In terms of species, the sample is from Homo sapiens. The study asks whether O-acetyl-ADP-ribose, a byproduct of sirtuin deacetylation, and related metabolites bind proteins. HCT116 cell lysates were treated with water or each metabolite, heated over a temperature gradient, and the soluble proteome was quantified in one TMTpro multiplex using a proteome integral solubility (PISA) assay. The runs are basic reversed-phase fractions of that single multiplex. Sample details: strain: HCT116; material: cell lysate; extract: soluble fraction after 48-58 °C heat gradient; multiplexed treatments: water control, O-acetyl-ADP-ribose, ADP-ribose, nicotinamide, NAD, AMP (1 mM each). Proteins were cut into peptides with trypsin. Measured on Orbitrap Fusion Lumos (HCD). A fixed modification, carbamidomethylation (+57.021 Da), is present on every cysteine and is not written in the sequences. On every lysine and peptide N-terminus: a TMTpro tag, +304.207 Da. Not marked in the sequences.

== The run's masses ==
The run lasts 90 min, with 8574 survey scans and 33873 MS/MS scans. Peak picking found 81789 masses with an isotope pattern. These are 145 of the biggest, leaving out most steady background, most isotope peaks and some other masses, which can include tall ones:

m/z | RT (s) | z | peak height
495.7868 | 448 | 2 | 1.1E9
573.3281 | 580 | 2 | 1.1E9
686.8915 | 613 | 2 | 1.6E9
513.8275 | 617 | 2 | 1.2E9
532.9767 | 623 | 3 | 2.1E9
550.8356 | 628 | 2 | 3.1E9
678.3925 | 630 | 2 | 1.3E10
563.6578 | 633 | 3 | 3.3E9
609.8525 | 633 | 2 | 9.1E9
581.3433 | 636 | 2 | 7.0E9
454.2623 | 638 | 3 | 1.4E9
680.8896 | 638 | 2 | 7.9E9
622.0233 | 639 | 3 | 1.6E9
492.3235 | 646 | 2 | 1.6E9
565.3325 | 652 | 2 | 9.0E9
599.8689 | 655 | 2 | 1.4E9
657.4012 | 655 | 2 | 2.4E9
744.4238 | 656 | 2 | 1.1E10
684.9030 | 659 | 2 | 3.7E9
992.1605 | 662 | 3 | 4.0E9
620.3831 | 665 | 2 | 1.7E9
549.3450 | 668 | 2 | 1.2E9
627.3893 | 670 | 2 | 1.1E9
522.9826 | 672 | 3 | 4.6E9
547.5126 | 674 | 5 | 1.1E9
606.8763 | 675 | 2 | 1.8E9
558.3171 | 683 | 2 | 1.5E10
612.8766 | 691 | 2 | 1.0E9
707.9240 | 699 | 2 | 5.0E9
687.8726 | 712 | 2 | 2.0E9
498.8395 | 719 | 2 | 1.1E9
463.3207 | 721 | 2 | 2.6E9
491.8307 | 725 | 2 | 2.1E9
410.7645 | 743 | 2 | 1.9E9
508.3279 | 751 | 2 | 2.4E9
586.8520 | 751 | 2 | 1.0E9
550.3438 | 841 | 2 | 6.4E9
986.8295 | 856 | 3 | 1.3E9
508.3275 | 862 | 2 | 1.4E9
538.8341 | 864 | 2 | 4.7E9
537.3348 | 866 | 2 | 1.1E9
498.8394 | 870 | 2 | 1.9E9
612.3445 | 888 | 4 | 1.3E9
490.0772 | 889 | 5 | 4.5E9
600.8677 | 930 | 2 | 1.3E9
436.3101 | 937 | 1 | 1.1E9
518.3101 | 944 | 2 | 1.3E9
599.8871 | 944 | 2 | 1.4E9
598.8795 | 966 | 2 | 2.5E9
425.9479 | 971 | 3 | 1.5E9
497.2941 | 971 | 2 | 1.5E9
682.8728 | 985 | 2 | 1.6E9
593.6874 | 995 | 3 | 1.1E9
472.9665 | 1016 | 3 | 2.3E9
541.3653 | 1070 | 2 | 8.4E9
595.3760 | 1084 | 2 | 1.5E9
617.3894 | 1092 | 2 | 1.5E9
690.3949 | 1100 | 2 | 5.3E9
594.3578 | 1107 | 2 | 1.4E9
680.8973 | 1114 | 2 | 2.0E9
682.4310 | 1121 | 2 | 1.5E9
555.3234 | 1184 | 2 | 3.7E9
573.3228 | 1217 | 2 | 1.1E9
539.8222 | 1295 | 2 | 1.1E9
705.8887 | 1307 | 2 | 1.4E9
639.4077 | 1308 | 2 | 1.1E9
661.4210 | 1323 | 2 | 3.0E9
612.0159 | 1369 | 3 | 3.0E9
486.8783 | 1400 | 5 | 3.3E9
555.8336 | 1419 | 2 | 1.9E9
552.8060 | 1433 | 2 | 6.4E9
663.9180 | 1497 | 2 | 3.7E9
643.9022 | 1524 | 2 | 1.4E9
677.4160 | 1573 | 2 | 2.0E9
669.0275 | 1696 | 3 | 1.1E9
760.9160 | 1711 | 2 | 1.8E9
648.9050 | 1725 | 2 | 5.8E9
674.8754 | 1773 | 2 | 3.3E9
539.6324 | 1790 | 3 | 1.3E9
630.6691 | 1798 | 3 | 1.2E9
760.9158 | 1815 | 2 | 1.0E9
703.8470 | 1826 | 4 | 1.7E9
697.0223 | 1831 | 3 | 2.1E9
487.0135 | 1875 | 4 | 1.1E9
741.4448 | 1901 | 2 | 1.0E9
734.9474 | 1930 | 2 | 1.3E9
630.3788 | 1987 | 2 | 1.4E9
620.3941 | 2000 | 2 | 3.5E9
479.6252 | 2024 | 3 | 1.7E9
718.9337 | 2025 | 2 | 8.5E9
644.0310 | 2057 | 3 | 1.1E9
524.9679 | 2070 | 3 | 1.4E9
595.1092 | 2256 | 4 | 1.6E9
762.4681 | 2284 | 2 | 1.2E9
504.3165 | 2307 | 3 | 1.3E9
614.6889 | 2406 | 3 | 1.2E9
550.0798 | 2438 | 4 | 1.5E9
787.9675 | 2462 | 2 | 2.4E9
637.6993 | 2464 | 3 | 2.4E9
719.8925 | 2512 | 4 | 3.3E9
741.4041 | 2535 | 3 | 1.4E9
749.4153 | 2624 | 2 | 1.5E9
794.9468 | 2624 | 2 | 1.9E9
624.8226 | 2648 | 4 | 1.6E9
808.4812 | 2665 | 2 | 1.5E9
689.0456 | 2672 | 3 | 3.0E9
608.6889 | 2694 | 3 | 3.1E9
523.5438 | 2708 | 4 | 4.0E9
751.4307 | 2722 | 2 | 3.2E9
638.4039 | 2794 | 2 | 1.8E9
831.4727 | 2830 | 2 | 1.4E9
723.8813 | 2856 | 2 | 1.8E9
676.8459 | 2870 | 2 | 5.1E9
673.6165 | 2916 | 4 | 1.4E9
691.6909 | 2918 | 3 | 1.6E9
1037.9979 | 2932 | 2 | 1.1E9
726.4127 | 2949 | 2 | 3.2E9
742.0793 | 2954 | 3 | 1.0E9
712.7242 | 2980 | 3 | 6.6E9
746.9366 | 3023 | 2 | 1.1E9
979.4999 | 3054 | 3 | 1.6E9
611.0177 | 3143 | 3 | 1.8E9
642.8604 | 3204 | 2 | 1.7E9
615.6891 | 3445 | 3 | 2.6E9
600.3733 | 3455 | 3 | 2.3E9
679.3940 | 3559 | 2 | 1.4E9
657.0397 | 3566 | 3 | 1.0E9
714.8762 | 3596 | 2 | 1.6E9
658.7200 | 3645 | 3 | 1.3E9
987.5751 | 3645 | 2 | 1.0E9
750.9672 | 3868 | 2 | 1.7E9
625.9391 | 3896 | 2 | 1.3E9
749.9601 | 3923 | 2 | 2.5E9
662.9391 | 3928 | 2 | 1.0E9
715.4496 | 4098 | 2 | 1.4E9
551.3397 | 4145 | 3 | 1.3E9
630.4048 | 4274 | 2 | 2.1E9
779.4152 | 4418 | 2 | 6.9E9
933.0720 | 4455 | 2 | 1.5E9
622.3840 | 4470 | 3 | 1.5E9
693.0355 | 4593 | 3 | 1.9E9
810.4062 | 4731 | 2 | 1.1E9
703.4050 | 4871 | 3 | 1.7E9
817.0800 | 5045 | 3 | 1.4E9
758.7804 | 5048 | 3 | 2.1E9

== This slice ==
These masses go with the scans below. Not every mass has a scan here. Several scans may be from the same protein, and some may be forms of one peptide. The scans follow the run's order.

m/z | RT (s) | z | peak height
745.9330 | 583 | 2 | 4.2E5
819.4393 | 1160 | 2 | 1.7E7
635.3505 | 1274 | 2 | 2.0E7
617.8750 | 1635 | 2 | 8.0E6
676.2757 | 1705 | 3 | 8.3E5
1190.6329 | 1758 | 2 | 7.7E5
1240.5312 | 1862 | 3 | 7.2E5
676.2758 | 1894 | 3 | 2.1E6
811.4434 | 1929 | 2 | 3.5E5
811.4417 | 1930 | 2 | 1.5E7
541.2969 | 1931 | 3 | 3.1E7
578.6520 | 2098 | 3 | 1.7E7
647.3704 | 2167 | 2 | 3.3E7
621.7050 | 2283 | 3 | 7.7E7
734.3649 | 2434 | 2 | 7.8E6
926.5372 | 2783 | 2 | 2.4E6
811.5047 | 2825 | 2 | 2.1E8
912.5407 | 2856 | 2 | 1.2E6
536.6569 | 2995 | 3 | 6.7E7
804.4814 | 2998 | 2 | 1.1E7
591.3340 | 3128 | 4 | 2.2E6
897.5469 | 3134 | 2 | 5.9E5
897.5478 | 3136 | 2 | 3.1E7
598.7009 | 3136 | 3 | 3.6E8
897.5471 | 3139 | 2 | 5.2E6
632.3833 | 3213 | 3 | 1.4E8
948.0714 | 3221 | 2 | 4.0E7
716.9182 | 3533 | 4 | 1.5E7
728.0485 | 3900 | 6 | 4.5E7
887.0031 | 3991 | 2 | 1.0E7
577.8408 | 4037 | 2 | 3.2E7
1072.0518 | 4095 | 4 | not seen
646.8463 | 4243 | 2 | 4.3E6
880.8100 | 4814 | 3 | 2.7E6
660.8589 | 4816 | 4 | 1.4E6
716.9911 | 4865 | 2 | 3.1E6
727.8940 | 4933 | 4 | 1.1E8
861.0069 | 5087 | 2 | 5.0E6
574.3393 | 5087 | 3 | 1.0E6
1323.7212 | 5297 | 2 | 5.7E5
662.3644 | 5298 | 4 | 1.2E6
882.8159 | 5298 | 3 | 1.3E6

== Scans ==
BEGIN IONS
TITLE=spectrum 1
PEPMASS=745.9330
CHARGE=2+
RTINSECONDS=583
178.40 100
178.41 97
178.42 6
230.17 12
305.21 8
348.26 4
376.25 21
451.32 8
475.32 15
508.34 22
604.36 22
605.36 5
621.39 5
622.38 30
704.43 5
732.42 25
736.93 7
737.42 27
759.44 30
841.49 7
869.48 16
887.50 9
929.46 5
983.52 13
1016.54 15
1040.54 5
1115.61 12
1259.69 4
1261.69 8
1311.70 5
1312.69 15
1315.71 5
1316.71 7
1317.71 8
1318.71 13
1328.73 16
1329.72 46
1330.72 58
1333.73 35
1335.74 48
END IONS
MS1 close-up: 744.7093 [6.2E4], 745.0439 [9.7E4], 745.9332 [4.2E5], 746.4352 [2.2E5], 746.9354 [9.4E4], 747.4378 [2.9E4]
Peptide: AVEQHNGK
Probability: 99%
Not ruled out: -
From: Thioredoxin domain-containing protein 17 (TXNDC17, Q9BRA2)
Annotated peaks: 451.32 is y1, 508.34 is y2, 622.38 is y3, 759.44 is y4, 887.50 is y5, 1016.54 is y6, 1115.61 is y7, 376.25 is b1, 475.32 is b2, 604.36 is b3, 732.42 is b4, 869.48 is b5, 983.52 is b6, 1040.54 is b7, 605.36 is y3-NH3, 348.26 is a1, 704.43 is a4, 841.49 is a5, 736.93 is precursor-H2O++, 737.42 is precursor-NH3++, 305.21 is intact tag

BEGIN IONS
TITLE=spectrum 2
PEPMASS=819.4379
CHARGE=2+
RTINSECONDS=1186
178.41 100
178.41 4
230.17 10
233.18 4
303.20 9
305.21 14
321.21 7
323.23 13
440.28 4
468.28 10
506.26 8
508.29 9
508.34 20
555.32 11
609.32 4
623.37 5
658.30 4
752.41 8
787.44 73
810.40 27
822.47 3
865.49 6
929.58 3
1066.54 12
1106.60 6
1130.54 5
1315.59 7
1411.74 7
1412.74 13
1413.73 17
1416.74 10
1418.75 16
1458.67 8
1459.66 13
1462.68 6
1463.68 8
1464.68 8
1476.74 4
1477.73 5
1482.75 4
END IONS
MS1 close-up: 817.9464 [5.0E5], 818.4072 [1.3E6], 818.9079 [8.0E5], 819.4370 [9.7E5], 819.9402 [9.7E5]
Peptide: YTGM(ox)LEDGK
Probability: 85%
Not ruled out: -
From: Peptidyl-prolyl cis-trans isomerase FKBP1A (FKBP1A, P62942) (or a close relative)
Annotated peaks: 508.34 is y2, 623.37 is y3, 752.41 is y4, 865.49 is y5, 468.28 is b1, 1130.54 is b7, 1106.60 is y8-CH4SO, 822.47 is b5-CH4SO, 1066.54 is b7-CH4SO, 440.28 is a1, 787.44 is precursor-CH4SO++, 305.21 is intact tag

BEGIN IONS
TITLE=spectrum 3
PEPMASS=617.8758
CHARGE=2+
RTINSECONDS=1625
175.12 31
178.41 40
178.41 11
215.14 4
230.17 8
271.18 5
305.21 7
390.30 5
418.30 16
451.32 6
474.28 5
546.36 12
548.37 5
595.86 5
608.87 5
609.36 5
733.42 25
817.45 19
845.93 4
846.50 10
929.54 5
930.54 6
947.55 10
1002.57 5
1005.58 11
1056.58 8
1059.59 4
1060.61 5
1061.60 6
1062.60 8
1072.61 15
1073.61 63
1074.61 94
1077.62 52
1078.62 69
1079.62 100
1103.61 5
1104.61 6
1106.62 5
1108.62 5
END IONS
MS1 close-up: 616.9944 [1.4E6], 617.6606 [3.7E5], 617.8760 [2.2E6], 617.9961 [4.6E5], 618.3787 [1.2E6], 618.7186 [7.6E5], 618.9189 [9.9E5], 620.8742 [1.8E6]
Peptide: ISNNITLR
Probability: 99%
Not ruled out: -
From: Integrator complex subunit 4 (INTS4, Q96HW7)
Annotated peaks: 175.12 is y1, 817.45 is y7, 418.30 is b1, 733.42 is b4, 846.50 is b5, 947.55 is b6, 271.18 is y2-NH3, 929.54 is b6-H2O, 390.30 is a1, 608.87 is precursor-H2O++, 609.36 is precursor-NH3++, 305.21 is intact tag

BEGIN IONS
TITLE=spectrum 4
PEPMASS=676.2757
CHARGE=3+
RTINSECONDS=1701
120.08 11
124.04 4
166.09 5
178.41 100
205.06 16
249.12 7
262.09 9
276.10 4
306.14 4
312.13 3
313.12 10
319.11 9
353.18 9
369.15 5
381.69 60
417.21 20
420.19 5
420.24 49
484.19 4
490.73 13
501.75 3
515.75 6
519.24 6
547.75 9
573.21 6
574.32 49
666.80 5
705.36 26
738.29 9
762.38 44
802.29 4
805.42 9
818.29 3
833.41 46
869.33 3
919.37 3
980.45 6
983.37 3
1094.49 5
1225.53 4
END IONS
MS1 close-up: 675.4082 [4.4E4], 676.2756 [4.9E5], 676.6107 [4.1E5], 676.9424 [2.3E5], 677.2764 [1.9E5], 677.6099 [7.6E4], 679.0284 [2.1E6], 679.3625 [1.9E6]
Peptide: DPGMGAM(ox)GGMGGGM(diox)GGGMF
Probability: 45%
Not ruled out: DPGMGAM(ox)GGMGGGMGGGM(diox)F (prob. 40%)
From: 60 kDa heat shock protein, mitochondrial (HSPD1, P10809)
Annotated peaks, assuming the first: 166.09 is y1, 802.29 is y9, 420.24 is b1, 574.32 is b3, 705.36 is b4, 762.38 is b5, 833.41 is b6, 980.45 is b7, 1094.49 is b9, 1225.53 is b10, 805.42 is a6, 205.06 is internal-M(ox)G, 262.09 is internal-M(ox)GG, 276.10 is internal-GAM(ox), 120.08 is imm. F

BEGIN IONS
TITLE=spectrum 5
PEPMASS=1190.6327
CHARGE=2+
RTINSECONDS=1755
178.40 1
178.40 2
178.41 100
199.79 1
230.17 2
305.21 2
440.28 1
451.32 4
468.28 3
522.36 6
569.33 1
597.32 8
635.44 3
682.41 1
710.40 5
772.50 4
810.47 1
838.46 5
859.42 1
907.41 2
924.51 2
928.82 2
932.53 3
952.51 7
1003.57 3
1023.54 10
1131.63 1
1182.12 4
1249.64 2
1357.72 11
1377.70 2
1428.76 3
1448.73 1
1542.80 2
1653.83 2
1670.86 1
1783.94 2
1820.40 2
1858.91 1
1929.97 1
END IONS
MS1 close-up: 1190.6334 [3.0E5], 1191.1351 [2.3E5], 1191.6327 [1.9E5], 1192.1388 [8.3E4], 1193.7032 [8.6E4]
Peptide: YEIQNAPEQACHLAK
Probability: 99%
Not ruled out: -
From: 14-3-3 protein gamma (YWHAG, P61981)
Annotated peaks: 451.32 is y1, 522.36 is y2, 635.44 is y3, 772.50 is y4, 932.53 is y5, 1003.57 is y6, 1131.63 is y7, 1357.72 is y9, 1428.76 is y10, 1542.80 is y11, 1670.86 is y12, 1783.94 is y13, 468.28 is b1, 597.32 is b2, 710.40 is b3, 838.46 is b4, 952.51 is b5, 1023.54 is b6, 1249.64 is b8, 1377.70 is b9, 1448.73 is b10, 1858.91 is b13, 1653.83 is y12-NH3, 440.28 is a1, 569.33 is a2, 682.41 is a3, 810.47 is a4, 924.51 is a5, 1182.12 is precursor-NH3++, 305.21 is intact tag

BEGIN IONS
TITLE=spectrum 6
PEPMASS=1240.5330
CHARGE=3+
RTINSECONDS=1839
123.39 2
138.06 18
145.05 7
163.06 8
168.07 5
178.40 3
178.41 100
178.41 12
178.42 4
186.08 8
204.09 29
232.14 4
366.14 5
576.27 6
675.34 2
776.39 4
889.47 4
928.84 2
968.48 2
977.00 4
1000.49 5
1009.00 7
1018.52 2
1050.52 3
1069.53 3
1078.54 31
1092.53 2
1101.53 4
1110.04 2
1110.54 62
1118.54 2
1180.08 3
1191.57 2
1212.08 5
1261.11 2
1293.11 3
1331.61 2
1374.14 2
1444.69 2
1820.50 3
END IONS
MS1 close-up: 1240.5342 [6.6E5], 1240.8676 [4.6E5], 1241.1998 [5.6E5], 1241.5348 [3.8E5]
Peptide: N(HexNAc2Hex8)M(ox)SFVNDLTVTQDGR
Probability: 90%
Not ruled out: -
From: Adipocyte plasma membrane-associated protein (APMAP, Q9HDC9)
Annotated peaks: 232.14 is y2, 576.27 is y5, 675.34 is y6, 776.39 is y7, 889.47 is y8, 1118.54 is y10, 138.06 is HexNAc fragment, 168.07 is HexNAc-2H2O, 186.08 is HexNAc-H2O, 204.09 is HexNAc, 366.14 is HexHexNAc, 1009.00 is Y0++, 1212.08 is Y2++, 1293.11 is Y3++, 1374.14 is Y4++

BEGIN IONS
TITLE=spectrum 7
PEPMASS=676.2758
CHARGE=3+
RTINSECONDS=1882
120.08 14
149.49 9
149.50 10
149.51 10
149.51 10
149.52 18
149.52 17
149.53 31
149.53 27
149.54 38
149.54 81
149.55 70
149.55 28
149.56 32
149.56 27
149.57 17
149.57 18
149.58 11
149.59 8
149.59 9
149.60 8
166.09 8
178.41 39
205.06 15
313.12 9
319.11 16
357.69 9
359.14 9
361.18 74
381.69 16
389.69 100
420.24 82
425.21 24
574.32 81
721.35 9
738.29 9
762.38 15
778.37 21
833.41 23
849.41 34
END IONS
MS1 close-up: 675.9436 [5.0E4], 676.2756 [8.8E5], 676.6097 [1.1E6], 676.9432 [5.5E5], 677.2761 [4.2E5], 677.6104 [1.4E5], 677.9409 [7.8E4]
Peptide: DPGM(ox)GAM(diox)GGMGGGMGGGMF
Probability: 15%
Not ruled out: DPGM(ox)GAMGGMGGGMGGGM(diox)F (prob. 10%); DPGM(ox)GAMGGMGGGM(diox)GGGMF (prob. 5%); DPGM(ox)GAMGGM(diox)GGGMGGGMF (prob. 5%)
From: 60 kDa heat shock protein, mitochondrial (HSPD1, P10809), if the peptide is right
Annotated peaks, assuming the first: 166.09 is y1, 420.24 is b1, 574.32 is b3, 721.35 is b4, 778.37 is b5, 849.41 is b6, 359.14 is internal-PGM(ox)G, 120.08 is imm. F

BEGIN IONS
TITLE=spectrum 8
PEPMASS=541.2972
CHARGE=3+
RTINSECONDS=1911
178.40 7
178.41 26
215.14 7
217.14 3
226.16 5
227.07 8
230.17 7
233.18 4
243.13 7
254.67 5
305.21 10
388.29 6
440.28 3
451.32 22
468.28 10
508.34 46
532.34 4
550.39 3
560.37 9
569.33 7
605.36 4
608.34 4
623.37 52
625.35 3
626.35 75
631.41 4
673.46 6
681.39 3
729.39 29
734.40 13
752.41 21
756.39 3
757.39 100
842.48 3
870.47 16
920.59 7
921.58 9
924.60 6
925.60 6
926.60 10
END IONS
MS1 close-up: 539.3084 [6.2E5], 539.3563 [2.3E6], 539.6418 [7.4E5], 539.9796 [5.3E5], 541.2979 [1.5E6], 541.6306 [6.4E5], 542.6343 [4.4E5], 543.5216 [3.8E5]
Against scan 2, the neutral mass is about 15.99 Da lighter. Recurring here: scan 2's b1, y2, y3 and y4.
Peptide: YTGMLEDGK
Probability: 99%
Not ruled out: -
From: Peptidyl-prolyl cis-trans isomerase FKBP1A (FKBP1A, P62942) (or a close relative)
Annotated peaks: 451.32 is y1, 226.16 is y1++, 508.34 is y2, 254.67 is y2++, 623.37 is y3, 752.41 is y4, 468.28 is b1, 569.33 is b2, 626.35 is b3, 757.39 is b4, 870.47 is b5, 605.36 is y3-H2O, 734.40 is y4-H2O, 608.34 is b3-H2O, 440.28 is a1, 729.39 is a4, 842.48 is a5, 215.14 is internal-LE-CO, 243.13 is internal-LE, 305.21 is intact tag

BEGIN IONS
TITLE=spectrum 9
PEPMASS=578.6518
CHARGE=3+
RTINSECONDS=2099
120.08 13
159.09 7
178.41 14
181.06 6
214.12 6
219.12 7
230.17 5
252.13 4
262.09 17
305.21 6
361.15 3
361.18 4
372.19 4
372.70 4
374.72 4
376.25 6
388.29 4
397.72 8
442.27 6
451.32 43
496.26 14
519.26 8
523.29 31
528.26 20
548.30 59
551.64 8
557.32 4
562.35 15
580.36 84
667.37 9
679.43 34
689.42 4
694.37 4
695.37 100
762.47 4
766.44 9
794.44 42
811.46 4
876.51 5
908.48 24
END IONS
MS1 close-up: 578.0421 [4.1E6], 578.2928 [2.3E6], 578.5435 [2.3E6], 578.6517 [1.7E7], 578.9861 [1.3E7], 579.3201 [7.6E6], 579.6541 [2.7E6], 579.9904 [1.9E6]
Peptide: AGDFVNM(ox)VEK
Probability: 99%
Not ruled out: -
From: 60 kDa heat shock protein, mitochondrial (HSPD1, P10809)
Annotated peaks: 451.32 is y1, 580.36 is y2, 679.43 is y3, 376.25 is b1, 548.30 is b3, 695.37 is b4, 794.44 is b5, 908.48 is b6, 562.35 is y2-H2O, 762.47 is y4-CH4SO, 876.51 is y5-CH4SO, 667.37 is a4, 766.44 is a5, 557.32 is precursor-CH4SO+++, 214.12 is internal-VN, 262.09 is internal-NM(ox), 361.15 is internal-VNM(ox), 120.08 is imm. F, 305.21 is intact tag

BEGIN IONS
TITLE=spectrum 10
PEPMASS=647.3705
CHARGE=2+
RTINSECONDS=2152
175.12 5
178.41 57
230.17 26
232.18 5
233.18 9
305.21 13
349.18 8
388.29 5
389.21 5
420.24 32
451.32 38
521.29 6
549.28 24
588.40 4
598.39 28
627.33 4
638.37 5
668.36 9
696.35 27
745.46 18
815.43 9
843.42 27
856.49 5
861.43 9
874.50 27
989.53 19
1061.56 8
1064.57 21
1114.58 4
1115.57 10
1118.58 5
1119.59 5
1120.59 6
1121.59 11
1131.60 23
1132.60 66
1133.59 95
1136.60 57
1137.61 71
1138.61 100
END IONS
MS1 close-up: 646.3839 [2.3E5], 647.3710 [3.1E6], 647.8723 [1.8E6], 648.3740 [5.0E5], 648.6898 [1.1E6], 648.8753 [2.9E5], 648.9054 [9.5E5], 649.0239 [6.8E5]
Peptide: LAVLEDSSR
Probability: 20%
Not ruled out: RRQESASR (prob. 15%)
From: Integrator complex subunit 4 (INTS4, Q96HW7), if the peptide is right
Annotated peaks, assuming the first: 175.12 is y1, 349.18 is y3, 588.40 is b3, 638.37 is precursor-H2O++, 305.21 is intact tag

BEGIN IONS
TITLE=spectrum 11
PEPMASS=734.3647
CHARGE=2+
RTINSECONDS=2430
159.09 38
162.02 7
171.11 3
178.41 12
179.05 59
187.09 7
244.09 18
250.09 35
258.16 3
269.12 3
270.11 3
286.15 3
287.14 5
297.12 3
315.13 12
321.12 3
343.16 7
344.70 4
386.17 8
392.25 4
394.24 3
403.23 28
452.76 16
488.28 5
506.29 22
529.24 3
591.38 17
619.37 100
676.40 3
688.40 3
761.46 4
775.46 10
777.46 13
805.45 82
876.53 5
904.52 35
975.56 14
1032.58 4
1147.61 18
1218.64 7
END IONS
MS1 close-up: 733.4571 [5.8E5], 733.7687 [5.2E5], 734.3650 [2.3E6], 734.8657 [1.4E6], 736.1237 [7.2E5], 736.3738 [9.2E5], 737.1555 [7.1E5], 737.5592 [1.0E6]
Peptide: SNIWVAGDAAC
Probability: 99%
Not ruled out: -
From: Apoptosis-inducing factor 1, mitochondrial (AIFM1, O95831)
Annotated peaks: 179.05 is y1, 250.09 is y2, 321.12 is y3, 392.25 is b1, 506.29 is b2, 619.37 is b3, 805.45 is b4, 904.52 is b5, 975.56 is b6, 1032.58 is b7, 1147.61 is b8, 1218.64 is b9, 488.28 is b2-H2O, 591.38 is a3, 777.46 is a4, 876.53 is a5, 171.11 is internal-VA, 244.09 is internal-AGD, 258.16 is internal-WV-CO, 286.15 is internal-WV, 315.13 is internal-AGDA, 343.16 is internal-VAGD, 159.09 is imm. W

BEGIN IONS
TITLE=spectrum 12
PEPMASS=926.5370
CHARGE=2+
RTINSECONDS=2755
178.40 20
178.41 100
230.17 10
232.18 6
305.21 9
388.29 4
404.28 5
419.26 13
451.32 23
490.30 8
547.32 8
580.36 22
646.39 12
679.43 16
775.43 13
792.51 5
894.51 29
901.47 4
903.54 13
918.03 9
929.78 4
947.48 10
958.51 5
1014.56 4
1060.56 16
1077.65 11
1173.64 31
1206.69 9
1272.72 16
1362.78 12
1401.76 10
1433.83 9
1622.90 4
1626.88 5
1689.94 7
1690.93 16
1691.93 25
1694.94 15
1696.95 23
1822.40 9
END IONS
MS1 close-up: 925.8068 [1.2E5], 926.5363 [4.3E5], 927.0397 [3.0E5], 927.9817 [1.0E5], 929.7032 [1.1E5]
Peptide: NAGVEGS(fo)LIVEK
Probability: 85%
Not ruled out: -
From: 60 kDa heat shock protein, mitochondrial (HSPD1, P10809)
Annotated peaks: 451.32 is y1, 580.36 is y2, 679.43 is y3, 792.51 is y4, 1077.65 is y7, 1206.69 is y8, 1362.78 is y10, 1433.83 is y11, 419.26 is b1, 490.30 is b2, 547.32 is b3, 646.39 is b4, 775.43 is b5, 947.48 is b7, 1060.56 is b8, 1173.64 is b9, 1272.72 is b10, 1401.76 is b11, 918.03 is precursor-NH3++, 305.21 is intact tag

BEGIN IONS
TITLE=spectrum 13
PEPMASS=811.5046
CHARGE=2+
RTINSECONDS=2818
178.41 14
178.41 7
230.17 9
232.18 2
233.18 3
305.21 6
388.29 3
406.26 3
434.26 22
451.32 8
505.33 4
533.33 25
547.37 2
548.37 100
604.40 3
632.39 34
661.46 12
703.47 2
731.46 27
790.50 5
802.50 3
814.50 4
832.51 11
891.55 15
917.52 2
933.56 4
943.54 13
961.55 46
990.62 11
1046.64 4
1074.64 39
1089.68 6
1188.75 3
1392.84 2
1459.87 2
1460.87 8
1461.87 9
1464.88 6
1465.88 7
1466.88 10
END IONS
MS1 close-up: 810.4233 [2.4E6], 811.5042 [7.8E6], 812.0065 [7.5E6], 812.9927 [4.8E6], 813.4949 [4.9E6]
Peptide: EVVVTEIPK
Probability: 99%
Not ruled out: -
From: 60 kDa heat shock protein, mitochondrial (HSPD1, P10809)
Annotated peaks: 451.32 is y1, 548.37 is y2, 661.46 is y3, 790.50 is y4, 891.55 is y5, 990.62 is y6, 1089.68 is y7, 1188.75 is y8, 434.26 is b1, 533.33 is b2, 632.39 is b3, 731.46 is b4, 832.51 is b5, 961.55 is b6, 1074.64 is b7, 814.50 is b5-H2O, 943.54 is b6-H2O, 406.26 is a1, 505.33 is a2, 604.40 is a3, 703.47 is a4, 933.56 is a6, 1046.64 is a7, 802.50 is precursor-H2O++, 305.21 is intact tag

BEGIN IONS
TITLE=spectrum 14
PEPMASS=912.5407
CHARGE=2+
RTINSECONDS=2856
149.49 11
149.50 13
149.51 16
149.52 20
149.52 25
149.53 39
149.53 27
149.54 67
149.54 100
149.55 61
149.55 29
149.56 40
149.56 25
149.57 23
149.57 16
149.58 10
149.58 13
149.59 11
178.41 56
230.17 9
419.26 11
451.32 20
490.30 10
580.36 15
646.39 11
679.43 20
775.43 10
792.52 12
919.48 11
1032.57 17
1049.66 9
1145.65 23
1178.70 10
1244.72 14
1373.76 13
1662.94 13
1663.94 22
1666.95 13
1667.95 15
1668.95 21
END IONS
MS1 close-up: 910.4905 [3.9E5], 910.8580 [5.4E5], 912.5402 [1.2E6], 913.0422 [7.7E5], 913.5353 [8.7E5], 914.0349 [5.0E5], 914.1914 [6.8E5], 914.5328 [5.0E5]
Compared with scan 12, this peptide measures about 27.99 Da lighter. Shared peaks include that scan's b1, b2, b4, b5, y1, y2, y3 and y4. Shifted by that mass: scan 12's b7 to 919.48, b8 to 1032.57, b9 to 1145.65, b10 to 1244.72, b11 to 1373.76.
Peptide: NAGVEGSLIVEK
Probability: 99%
Not ruled out: -
From: 60 kDa heat shock protein, mitochondrial (HSPD1, P10809)
Annotated peaks: 451.32 is y1, 580.36 is y2, 679.43 is y3, 792.52 is y4, 1049.66 is y7, 1178.70 is y8, 419.26 is b1, 490.30 is b2, 646.39 is b4, 775.43 is b5, 919.48 is b7, 1032.57 is b8, 1145.65 is b9, 1244.72 is b10, 1373.76 is b11

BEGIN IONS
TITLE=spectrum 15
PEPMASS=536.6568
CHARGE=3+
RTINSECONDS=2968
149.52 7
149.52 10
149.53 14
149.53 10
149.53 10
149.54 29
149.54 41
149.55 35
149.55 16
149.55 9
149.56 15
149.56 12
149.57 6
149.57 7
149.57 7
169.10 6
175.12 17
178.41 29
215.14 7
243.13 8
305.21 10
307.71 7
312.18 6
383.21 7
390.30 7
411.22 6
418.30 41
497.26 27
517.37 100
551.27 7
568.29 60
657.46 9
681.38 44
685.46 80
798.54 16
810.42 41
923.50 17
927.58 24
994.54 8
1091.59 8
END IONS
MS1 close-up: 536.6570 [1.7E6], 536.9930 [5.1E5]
Peptide: IVPALEIANAHR
Probability: 99%
Not ruled out: -
From: 60 kDa heat shock protein, mitochondrial (HSPD1, P10809)
Annotated peaks: 175.12 is y1, 312.18 is y2, 383.21 is y3, 497.26 is y4, 568.29 is y5, 681.38 is y6, 810.42 is y7, 923.50 is y8, 994.54 is y9, 1091.59 is y10, 418.30 is b1, 517.37 is b2, 685.46 is b4, 798.54 is b5, 927.58 is b6, 551.27 is y5-NH3, 390.30 is a1, 657.46 is a4, 169.10 is internal-PA, 215.14 is internal-LE-CO, 243.13 is internal-LE, 411.22 is internal-PALE, 305.21 is intact tag

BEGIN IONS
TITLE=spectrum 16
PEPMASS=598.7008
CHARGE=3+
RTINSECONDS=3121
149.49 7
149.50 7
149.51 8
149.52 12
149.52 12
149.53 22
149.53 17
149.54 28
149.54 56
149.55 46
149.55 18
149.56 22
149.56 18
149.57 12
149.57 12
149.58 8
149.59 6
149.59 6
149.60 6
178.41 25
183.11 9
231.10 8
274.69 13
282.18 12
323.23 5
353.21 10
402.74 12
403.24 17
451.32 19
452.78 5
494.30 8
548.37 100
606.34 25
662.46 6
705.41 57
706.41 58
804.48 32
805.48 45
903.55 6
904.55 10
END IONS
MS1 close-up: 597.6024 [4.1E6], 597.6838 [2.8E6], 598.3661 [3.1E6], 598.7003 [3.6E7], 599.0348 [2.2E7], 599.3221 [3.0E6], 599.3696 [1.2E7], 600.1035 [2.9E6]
Compared with scan 13, this peptide measures about 172.09 Da heavier. Recurring here: scan 13's y1 and y2. Shifted by that mass: that scan's b1 to 606.34 (b3 here), b2 to 705.41 (b4 here), b3 to 804.48 (b5 here), b4 to 903.55 (b6 here).
Peptide: TAEVVVTEIPK
Probability: 99%
Not ruled out: -
From: 60 kDa heat shock protein, mitochondrial (HSPD1, P10809)
Annotated peaks: 451.32 is y1, 548.37 is y2, 274.69 is y2++, 606.34 is b3, 705.41 is b4, 804.48 is b5, 903.55 is b6

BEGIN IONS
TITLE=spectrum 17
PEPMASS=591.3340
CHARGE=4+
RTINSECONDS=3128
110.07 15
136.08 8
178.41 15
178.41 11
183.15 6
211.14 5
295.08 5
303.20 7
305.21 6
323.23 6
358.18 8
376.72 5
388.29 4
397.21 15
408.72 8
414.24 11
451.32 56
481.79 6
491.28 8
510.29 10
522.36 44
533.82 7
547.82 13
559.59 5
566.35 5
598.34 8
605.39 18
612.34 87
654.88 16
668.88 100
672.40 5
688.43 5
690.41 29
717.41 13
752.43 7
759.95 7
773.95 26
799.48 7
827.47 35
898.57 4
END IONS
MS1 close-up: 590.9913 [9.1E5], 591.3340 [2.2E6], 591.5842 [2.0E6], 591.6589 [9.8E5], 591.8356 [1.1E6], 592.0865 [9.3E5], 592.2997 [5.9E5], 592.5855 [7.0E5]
Peptide: NATVHPGLELPLM(ox)M(ox)AK
Probability: 99%
Not ruled out: -
From: Phosphoribosyl pyrophosphate synthase-associated protein 1 (PRPSAP1, Q14558)
Annotated peaks: 451.32 is y1, 522.36 is y2, 408.72 is y4++, 690.41 is b4, 827.47 is b5, 414.24 is b5++, 491.28 is b7++, 547.82 is b8++, 612.34 is b9++, 668.88 is b10++, 717.41 is b11++, 773.95 is b12++, 605.39 is y3-CH4SO, 752.43 is y4-CH4SO, 376.72 is y4-CH4SO++, 672.40 is b4-H2O, 799.48 is a5, 183.15 is internal-LP-CO, 211.14 is internal-LP, 295.08 is internal-M(ox)M(ox), 358.18 is internal-PLM(ox), 397.21 is internal-PGLE, 510.29 is internal-PGLEL, 110.07 is imm. H, 305.21 is intact tag

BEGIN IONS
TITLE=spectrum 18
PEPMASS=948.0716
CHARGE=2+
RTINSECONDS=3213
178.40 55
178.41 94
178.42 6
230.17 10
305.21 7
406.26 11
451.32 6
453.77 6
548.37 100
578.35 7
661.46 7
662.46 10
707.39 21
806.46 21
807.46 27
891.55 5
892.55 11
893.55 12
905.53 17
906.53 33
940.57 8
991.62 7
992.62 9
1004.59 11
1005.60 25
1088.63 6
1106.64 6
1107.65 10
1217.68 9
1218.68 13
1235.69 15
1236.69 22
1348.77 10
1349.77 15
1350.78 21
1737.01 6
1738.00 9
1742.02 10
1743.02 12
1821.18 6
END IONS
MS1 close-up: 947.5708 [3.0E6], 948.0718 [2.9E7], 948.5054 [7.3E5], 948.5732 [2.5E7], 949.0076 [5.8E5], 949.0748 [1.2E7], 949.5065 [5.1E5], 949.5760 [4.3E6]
Relative to scan 16, this peptide measures about 101.05 Da heavier. The peaks in common include scan 16's y1 and y2. Shifted by that mass: that scan's b3 to 707.39 (b4 here), b4 to 806.46 (b5 here), b5 to 905.53 (b6 here), b6 to 1004.59 (b7 here).
Peptide: TTAEVVVTEIPK
Probability: 99%
Not ruled out: -
From: 60 kDa heat shock protein, mitochondrial (HSPD1, P10809)
Annotated peaks: 451.32 is y1, 548.37 is y2, 661.46 is y3, 891.55 is y5, 406.26 is b1, 578.35 is b3, 707.39 is b4, 806.46 is b5, 905.53 is b6, 1004.59 is b7, 305.21 is intact tag

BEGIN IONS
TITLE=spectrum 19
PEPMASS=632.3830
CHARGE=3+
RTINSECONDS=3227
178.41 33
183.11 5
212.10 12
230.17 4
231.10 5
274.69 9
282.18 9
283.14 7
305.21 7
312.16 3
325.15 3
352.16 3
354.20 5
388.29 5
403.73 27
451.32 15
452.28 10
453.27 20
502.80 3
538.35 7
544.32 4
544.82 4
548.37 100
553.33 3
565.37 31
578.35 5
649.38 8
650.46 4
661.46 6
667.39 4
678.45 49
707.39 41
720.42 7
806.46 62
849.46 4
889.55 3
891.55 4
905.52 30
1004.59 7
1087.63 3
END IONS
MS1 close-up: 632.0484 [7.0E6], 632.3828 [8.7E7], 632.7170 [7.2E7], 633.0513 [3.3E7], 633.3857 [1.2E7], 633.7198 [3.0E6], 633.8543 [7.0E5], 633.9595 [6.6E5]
The same neutral mass as scan 18, at another charge and at about the same time. Recurring here: that scan's b4, b5, b6, b7, y1, y2, y3 and y5.
Peptide: TTAEVVVTEIPK
Probability: 99%
Not ruled out: -
From: 60 kDa heat shock protein, mitochondrial (HSPD1, P10809)
Annotated peaks: 451.32 is y1, 548.37 is y2, 274.69 is y2++, 661.46 is y3, 891.55 is y5, 578.35 is b3, 707.39 is b4, 806.46 is b5, 905.52 is b6, 1004.59 is b7, 1087.63 is b8-H2O, 231.10 is internal-TE, 305.21 is intact tag

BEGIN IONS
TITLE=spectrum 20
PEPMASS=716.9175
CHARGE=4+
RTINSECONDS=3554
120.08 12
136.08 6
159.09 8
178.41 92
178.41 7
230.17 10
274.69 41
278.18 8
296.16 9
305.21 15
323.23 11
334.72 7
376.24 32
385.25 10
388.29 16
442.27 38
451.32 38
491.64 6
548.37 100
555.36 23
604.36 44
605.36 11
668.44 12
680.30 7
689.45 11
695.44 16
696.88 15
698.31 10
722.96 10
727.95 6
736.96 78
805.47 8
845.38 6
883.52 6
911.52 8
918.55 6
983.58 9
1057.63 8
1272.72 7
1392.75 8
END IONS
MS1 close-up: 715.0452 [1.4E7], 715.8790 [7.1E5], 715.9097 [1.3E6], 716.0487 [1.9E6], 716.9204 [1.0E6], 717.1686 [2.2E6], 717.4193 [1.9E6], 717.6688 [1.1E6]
Peptide: HIITVDGKPPTWSEFPK
Probability: 99%
Not ruled out: -
From: Fatty acid CoA ligase Acsl3 (ACSL3, O95573)
Annotated peaks: 451.32 is y1, 548.37 is y2, 274.69 is y2++, 695.44 is y3, 911.52 is y5, 1392.75 is y9, 696.88 is y9++, 442.27 is b1, 555.36 is b2, 278.18 is b2++, 668.44 is b3, 334.72 is b3++, 385.25 is b4++, 983.58 is b6, 736.96 is b8++, 491.64 is b8+++, 376.24 is b4-H2O++, 727.95 is b8-H2O++, 296.16 is internal-PPT, 605.36 is internal-DGK, 698.31 is internal-PPTWSE, 120.08 is imm. F, 159.09 is imm. W, 305.21 is intact tag

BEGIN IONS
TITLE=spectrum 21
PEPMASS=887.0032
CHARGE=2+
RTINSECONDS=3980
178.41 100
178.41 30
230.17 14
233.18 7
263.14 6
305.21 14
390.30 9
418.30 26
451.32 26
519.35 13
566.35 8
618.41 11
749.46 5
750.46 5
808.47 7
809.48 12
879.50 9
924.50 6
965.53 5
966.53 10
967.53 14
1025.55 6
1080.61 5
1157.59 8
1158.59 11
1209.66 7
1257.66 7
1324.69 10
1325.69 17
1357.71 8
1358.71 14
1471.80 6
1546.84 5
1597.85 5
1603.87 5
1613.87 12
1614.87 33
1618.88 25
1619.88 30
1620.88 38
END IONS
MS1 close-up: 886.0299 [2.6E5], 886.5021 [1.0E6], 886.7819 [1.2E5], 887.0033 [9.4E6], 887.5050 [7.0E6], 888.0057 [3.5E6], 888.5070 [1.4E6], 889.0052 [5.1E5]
Peptide: LTVMTDLEDK
Probability: 99%
Not ruled out: -
From: Vesicular integral-membrane protein VIP36 (LMAN2, Q12907)
Annotated peaks: 451.32 is y1, 566.35 is y2, 808.47 is y4, 418.30 is b1, 519.35 is b2, 618.41 is b3, 749.46 is b4, 965.53 is b6, 390.30 is a1, 305.21 is intact tag

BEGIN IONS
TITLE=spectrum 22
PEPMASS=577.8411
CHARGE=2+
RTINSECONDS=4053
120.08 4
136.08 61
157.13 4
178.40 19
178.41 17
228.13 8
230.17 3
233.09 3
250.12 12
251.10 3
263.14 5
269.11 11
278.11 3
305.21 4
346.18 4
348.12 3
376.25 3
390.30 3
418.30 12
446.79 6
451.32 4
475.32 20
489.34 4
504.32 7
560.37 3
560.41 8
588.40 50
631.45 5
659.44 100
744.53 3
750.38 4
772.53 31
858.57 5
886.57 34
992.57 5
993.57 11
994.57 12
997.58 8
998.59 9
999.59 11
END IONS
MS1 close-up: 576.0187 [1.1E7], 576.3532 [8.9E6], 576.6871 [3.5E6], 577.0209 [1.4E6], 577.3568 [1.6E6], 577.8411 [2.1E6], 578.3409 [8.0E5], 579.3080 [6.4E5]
Peptide: LGLALNYS
Probability: 99%
Not ruled out: -
From: 14-3-3 protein gamma (YWHAG, P61981)
Annotated peaks: 269.11 is y2, 418.30 is b1, 475.32 is b2, 588.40 is b3, 659.44 is b4, 772.53 is b5, 886.57 is b6, 251.10 is y2-H2O, 390.30 is a1, 560.41 is a3, 631.45 is a4, 744.53 is a5, 858.57 is a6, 228.13 is internal-LN, 250.12 is internal-NY-CO, 278.11 is internal-NY, 136.08 is imm. Y, 305.21 is intact tag

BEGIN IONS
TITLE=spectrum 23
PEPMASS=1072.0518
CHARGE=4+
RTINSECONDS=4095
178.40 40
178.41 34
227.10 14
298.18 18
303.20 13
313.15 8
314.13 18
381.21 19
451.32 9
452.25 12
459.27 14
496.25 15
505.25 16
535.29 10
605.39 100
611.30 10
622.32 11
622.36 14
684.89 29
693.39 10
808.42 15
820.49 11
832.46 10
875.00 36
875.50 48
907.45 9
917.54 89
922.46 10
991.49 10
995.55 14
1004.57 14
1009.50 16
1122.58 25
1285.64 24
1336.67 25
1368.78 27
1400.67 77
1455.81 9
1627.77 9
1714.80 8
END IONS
Peptide: AM(ox)VADNSLYDPESPVTPSTPGSPPVSPGPLSPGGTPGK
Probability: 90%
Not ruled out: -
From: RELT-like protein 1 (RELL1, Q8IUW5)
Annotated peaks: 451.32 is y1, 605.39 is y3, 303.20 is y3++, 820.49 is y6, 917.54 is y7, 459.27 is y7++, 1004.57 is y8, 1368.78 is y12, 684.89 is y12++, 1455.81 is y13, 875.00 is y16++, 995.55 is y19++, 622.36 is b3, 693.39 is b4, 808.42 is b5, 922.46 is b6, 1009.50 is b7, 1122.58 is b8, 1285.64 is b9, 1400.67 is b10, 991.49 is b7-H2O, 1336.67 is b10-CH4SO, 227.10 is internal-PE, 298.18 is internal-PVT, 313.15 is internal-PGGT, 314.13 is internal-PES, 381.21 is internal-SPPV, 452.25 is internal-PGPLS, 535.29 is internal-PGSPPV, 611.30 is internal-PESPVT, 875.50 is y16++ isotope

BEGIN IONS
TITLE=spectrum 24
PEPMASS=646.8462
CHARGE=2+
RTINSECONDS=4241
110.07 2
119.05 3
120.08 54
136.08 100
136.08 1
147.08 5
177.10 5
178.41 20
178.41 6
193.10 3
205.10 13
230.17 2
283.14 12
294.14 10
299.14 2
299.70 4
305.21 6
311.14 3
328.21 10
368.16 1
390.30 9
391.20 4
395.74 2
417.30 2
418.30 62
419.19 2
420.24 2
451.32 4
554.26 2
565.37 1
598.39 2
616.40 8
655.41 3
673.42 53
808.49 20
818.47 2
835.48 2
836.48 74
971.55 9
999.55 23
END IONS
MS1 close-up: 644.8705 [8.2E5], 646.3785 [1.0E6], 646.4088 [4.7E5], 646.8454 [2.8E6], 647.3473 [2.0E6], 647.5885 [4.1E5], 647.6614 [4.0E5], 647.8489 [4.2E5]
Peptide: LPTGYYFGA
Probability: 99%
Not ruled out: -
From: Vesicular integral-membrane protein VIP36 (LMAN2, Q12907)
Annotated peaks: 147.08 is y2, 294.14 is y3, 418.30 is b1, 616.40 is b3, 673.42 is b4, 836.48 is b5, 999.55 is b6, 598.39 is b3-H2O, 655.41 is b4-H2O, 818.47 is b5-H2O, 390.30 is a1, 808.49 is a5, 971.55 is a6, 177.10 is internal-FG-CO, 205.10 is internal-FG, 283.14 is internal-YF-CO, 311.14 is internal-YF, 368.16 is internal-YFG, 419.19 is internal-PTGY, 120.08 is imm. F, 136.08 is imm. Y, 305.21 is intact tag

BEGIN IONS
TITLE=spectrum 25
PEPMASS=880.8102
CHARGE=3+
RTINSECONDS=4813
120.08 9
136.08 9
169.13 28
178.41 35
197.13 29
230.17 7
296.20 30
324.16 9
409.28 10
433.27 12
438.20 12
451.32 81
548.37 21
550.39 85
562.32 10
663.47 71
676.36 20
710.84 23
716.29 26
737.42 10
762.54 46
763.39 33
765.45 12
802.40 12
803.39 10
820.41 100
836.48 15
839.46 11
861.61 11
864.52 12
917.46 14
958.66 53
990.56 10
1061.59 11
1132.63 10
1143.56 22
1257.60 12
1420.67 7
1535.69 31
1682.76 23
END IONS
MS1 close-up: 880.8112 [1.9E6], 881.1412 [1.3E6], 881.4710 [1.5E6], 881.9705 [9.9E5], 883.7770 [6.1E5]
Peptide: QENSGPPENYDFPVVIVK
Probability: 99%
Not ruled out: -
From: Transcription intermediary factor 1-alpha (TRIM24, O15164)
Annotated peaks: 451.32 is y1, 550.39 is y2, 663.47 is y3, 762.54 is y4, 861.61 is y5, 958.66 is y6, 433.27 is b1, 562.32 is b2, 676.36 is b3, 763.39 is b4, 820.41 is b5, 917.46 is b6, 1143.56 is b8, 1257.60 is b9, 1420.67 is b10, 1535.69 is b11, 1682.76 is b12, 802.40 is b5-H2O, 803.39 is b5-NH3, 169.13 is internal-PV-CO, 197.13 is internal-PV, 296.20 is internal-PVV, 324.16 is internal-PPE, 409.28 is internal-PVVI, 438.20 is internal-PPEN, 716.29 is internal-PPENYD, 120.08 is imm. F, 136.08 is imm. Y

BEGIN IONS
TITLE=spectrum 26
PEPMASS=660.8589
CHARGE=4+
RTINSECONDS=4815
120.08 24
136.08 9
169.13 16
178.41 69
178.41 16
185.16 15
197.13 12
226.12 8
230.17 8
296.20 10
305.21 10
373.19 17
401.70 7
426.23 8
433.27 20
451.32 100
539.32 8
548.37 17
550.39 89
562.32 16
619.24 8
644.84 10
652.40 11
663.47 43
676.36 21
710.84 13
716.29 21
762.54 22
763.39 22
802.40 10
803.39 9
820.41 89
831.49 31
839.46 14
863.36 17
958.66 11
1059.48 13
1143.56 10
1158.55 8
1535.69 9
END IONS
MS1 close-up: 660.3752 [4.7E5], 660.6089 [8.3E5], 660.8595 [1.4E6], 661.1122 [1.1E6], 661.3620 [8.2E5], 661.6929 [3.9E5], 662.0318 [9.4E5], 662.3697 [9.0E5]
Same neutral mass as scan 25, in a different charge state and at about the same time. Recurring here: that scan's b5, b8, b11, y1, y2, y3, y4 and y6.
Peptide: QENSGPPENYDFPVVIVK
Probability: 99%
Not ruled out: -
From: Transcription intermediary factor 1-alpha (TRIM24, O15164)
Annotated peaks: 451.32 is y1, 550.39 is y2, 663.47 is y3, 762.54 is y4, 958.66 is y6, 433.27 is b1, 562.32 is b2, 676.36 is b3, 763.39 is b4, 820.41 is b5, 1143.56 is b8, 1535.69 is b11, 802.40 is b5-H2O, 803.39 is b5-NH3, 169.13 is internal-PV-CO, 197.13 is internal-PV, 296.20 is internal-PVV, 619.24 is internal-PENYD, 716.29 is internal-PPENYD, 120.08 is imm. F, 136.08 is imm. Y, 305.21 is intact tag

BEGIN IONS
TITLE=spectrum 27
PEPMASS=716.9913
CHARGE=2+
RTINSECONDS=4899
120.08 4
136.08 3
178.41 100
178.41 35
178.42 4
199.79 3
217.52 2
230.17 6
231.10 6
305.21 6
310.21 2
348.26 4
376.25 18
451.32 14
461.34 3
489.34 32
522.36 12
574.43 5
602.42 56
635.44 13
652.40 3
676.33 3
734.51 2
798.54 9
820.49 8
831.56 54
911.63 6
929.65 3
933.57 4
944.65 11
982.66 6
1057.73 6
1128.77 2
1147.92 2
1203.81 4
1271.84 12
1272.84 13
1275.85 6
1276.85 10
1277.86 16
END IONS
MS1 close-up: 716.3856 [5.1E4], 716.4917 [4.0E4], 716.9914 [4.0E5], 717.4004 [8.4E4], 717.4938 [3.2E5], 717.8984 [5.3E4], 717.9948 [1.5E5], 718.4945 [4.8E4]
Peptide: ALLPVLAK
Probability: 99%
Not ruled out: -
From: Pentatricopeptide repeat-containing protein 1, mitochondrial (PTCD1, O75127)
Annotated peaks: 451.32 is y1, 522.36 is y2, 635.44 is y3, 734.51 is y4, 831.56 is y5, 944.65 is y6, 1057.73 is y7, 376.25 is b1, 489.34 is b2, 602.42 is b3, 798.54 is b5, 911.63 is b6, 982.66 is b7, 348.26 is a1, 461.34 is a2, 574.43 is a3, 310.21 is internal-LPV, 305.21 is intact tag

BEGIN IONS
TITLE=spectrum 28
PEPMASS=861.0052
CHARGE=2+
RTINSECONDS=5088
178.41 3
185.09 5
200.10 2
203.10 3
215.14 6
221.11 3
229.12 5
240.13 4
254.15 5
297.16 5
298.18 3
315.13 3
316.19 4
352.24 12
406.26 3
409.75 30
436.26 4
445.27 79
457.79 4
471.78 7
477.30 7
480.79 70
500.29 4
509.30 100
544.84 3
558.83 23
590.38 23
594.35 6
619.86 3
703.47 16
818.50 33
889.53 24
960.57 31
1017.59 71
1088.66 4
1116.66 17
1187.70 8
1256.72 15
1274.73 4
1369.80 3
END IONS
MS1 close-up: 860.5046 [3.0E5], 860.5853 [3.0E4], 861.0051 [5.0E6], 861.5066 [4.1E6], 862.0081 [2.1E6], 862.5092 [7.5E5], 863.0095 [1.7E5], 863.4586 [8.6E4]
Peptide: TALLDAAGVASLLTT
Probability: 99%
Not ruled out: -
From: 60 kDa heat shock protein, mitochondrial (HSPD1, P10809)
Annotated peaks: 221.11 is y2, 406.26 is b1, 477.30 is b2, 590.38 is b3, 703.47 is b4, 818.50 is b5, 889.53 is b6, 960.57 is b7, 1017.59 is b8, 1116.66 is b9, 1187.70 is b10, 1274.73 is b11, 203.10 is y2-H2O, 316.19 is y3-H2O, 1256.72 is b11-H2O, 1369.80 is b12-H2O, 1088.66 is a9, 200.10 is internal-AAG, 215.14 is internal-LT, 229.12 is internal-LD, 315.13 is internal-DAAG

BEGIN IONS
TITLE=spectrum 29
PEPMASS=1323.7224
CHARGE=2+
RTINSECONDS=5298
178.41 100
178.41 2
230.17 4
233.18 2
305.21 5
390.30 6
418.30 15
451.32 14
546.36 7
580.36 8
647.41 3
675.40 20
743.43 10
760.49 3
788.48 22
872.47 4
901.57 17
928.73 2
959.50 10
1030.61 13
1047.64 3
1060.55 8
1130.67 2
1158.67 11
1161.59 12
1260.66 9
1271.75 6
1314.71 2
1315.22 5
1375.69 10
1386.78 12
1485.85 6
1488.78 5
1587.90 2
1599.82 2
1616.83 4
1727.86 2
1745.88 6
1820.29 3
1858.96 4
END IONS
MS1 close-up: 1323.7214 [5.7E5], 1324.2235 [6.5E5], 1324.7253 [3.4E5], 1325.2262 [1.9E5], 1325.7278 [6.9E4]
Peptide: IQEIIEQLDVTTSEYEK
Probability: 99%
Not ruled out: -
From: 60 kDa heat shock protein, mitochondrial (HSPD1, P10809)
Annotated peaks: 451.32 is y1, 580.36 is y2, 743.43 is y3, 872.47 is y4, 959.50 is y5, 1060.55 is y6, 1161.59 is y7, 1260.66 is y8, 1375.69 is y9, 1488.78 is y10, 1616.83 is y11, 1745.88 is y12, 1858.96 is y13, 418.30 is b1, 546.36 is b2, 675.40 is b3, 788.48 is b4, 901.57 is b5, 1030.61 is b6, 1158.67 is b7, 1271.75 is b8, 1386.78 is b9, 1485.85 is b10, 1599.82 is y11-NH3, 1727.86 is y12-H2O, 390.30 is a1, 647.41 is a3, 760.49 is a4, 1130.67 is a7, 1314.71 is precursor-H2O++, 1315.22 is precursor-NH3++, 305.21 is intact tag

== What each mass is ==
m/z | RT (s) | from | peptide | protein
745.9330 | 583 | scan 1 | AVEQHNGK | TXNDC17
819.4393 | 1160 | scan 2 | YTGM(ox)LEDGK | FKBP1A (or a close relative)
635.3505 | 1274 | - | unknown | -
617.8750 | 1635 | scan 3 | ISNNITLR | INTS4
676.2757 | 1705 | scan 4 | DPGMGAM(ox)GGMGGGM(diox)GGGMF (site uncertain) | HSPD1
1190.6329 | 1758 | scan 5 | YEIQNAPEQACHLAK | YWHAG
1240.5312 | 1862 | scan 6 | N(HexNAc2Hex8)M(ox)SFVNDLTVTQDGR | APMAP
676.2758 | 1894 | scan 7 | DPGM(ox)GAM(diox)GGMGGGMGGGMF (only a guess) | HSPD1, if the peptide is right
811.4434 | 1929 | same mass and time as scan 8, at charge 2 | YTGMLEDGK | FKBP1A (or a close relative)
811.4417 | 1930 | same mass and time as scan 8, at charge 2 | YTGMLEDGK | FKBP1A (or a close relative)
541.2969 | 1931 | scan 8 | YTGMLEDGK | FKBP1A (or a close relative)
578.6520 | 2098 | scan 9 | AGDFVNM(ox)VEK | HSPD1
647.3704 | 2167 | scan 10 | LAVLEDSSR (only a guess) | INTS4, if the peptide is right
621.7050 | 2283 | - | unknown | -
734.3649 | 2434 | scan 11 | SNIWVAGDAAC | AIFM1
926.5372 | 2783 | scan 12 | NAGVEGS(fo)LIVEK | HSPD1
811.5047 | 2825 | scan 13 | EVVVTEIPK | HSPD1
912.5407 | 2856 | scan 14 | NAGVEGSLIVEK | HSPD1
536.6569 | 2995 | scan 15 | IVPALEIANAHR | HSPD1
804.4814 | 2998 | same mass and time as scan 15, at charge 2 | IVPALEIANAHR | HSPD1
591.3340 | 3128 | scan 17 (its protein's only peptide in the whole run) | NATVHPGLELPLM(ox)M(ox)AK | PRPSAP1 (rests on one peptide)
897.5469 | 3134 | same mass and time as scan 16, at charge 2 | TAEVVVTEIPK | HSPD1
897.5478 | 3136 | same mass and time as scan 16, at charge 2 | TAEVVVTEIPK | HSPD1
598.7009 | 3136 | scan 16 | TAEVVVTEIPK | HSPD1
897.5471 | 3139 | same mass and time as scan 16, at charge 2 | TAEVVVTEIPK | HSPD1
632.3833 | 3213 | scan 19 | TTAEVVVTEIPK | HSPD1
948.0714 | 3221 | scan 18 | TTAEVVVTEIPK | HSPD1
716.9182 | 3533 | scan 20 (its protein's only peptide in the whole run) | HIITVDGKPPTWSEFPK | ACSL3 (rests on one peptide)
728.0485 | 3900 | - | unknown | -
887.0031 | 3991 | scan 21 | LTVMTDLEDK | LMAN2
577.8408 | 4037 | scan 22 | LGLALNYS | YWHAG
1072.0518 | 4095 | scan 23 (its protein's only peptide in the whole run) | AM(ox)VADNSLYDPESPVTPSTPGSPPVSPGPLSPGGTPGK | RELL1 (rests on one peptide)
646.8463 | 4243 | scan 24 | LPTGYYFGA | LMAN2
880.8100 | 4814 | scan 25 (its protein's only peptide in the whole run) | QENSGPPENYDFPVVIVK | TRIM24 (rests on one peptide)
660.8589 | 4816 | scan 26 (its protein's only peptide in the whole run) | QENSGPPENYDFPVVIVK | TRIM24 (rests on one peptide)
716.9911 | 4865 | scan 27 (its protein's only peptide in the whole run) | ALLPVLAK | PTCD1 (rests on one peptide)
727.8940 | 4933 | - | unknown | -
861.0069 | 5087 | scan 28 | TALLDAAGVASLLTT | HSPD1
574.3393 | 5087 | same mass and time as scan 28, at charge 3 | TALLDAAGVASLLTT | HSPD1
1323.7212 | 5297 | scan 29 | IQEIIEQLDVTTSEYEK | HSPD1
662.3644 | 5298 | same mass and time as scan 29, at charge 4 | IQEIIEQLDVTTSEYEK | HSPD1
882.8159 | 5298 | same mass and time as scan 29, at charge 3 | IQEIIEQLDVTTSEYEK | HSPD1

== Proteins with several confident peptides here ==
- Scans 4, 9, 12, 13, 14, 15, 16, 18, 19, 28 and 29: 9 peptides of 60 kDa heat shock protein, mitochondrial (HSPD1, P10809). These scans cover residues 257-268, 371-387, 482-493, 507-516, 527-551 and 555-573 of its 573 residues. Scan 7 may belong here too.
- Scans 5 and 22: 2 peptides of 14-3-3 protein gamma (YWHAG, P61981). These scans cover residues 173-180 and 184-198 of its 247 residues.
- Scans 21 and 24: 2 peptides of Vesicular integral-membrane protein VIP36 (LMAN2, Q12907). These scans cover residues 224-233 and 247-255 of its 356 residues.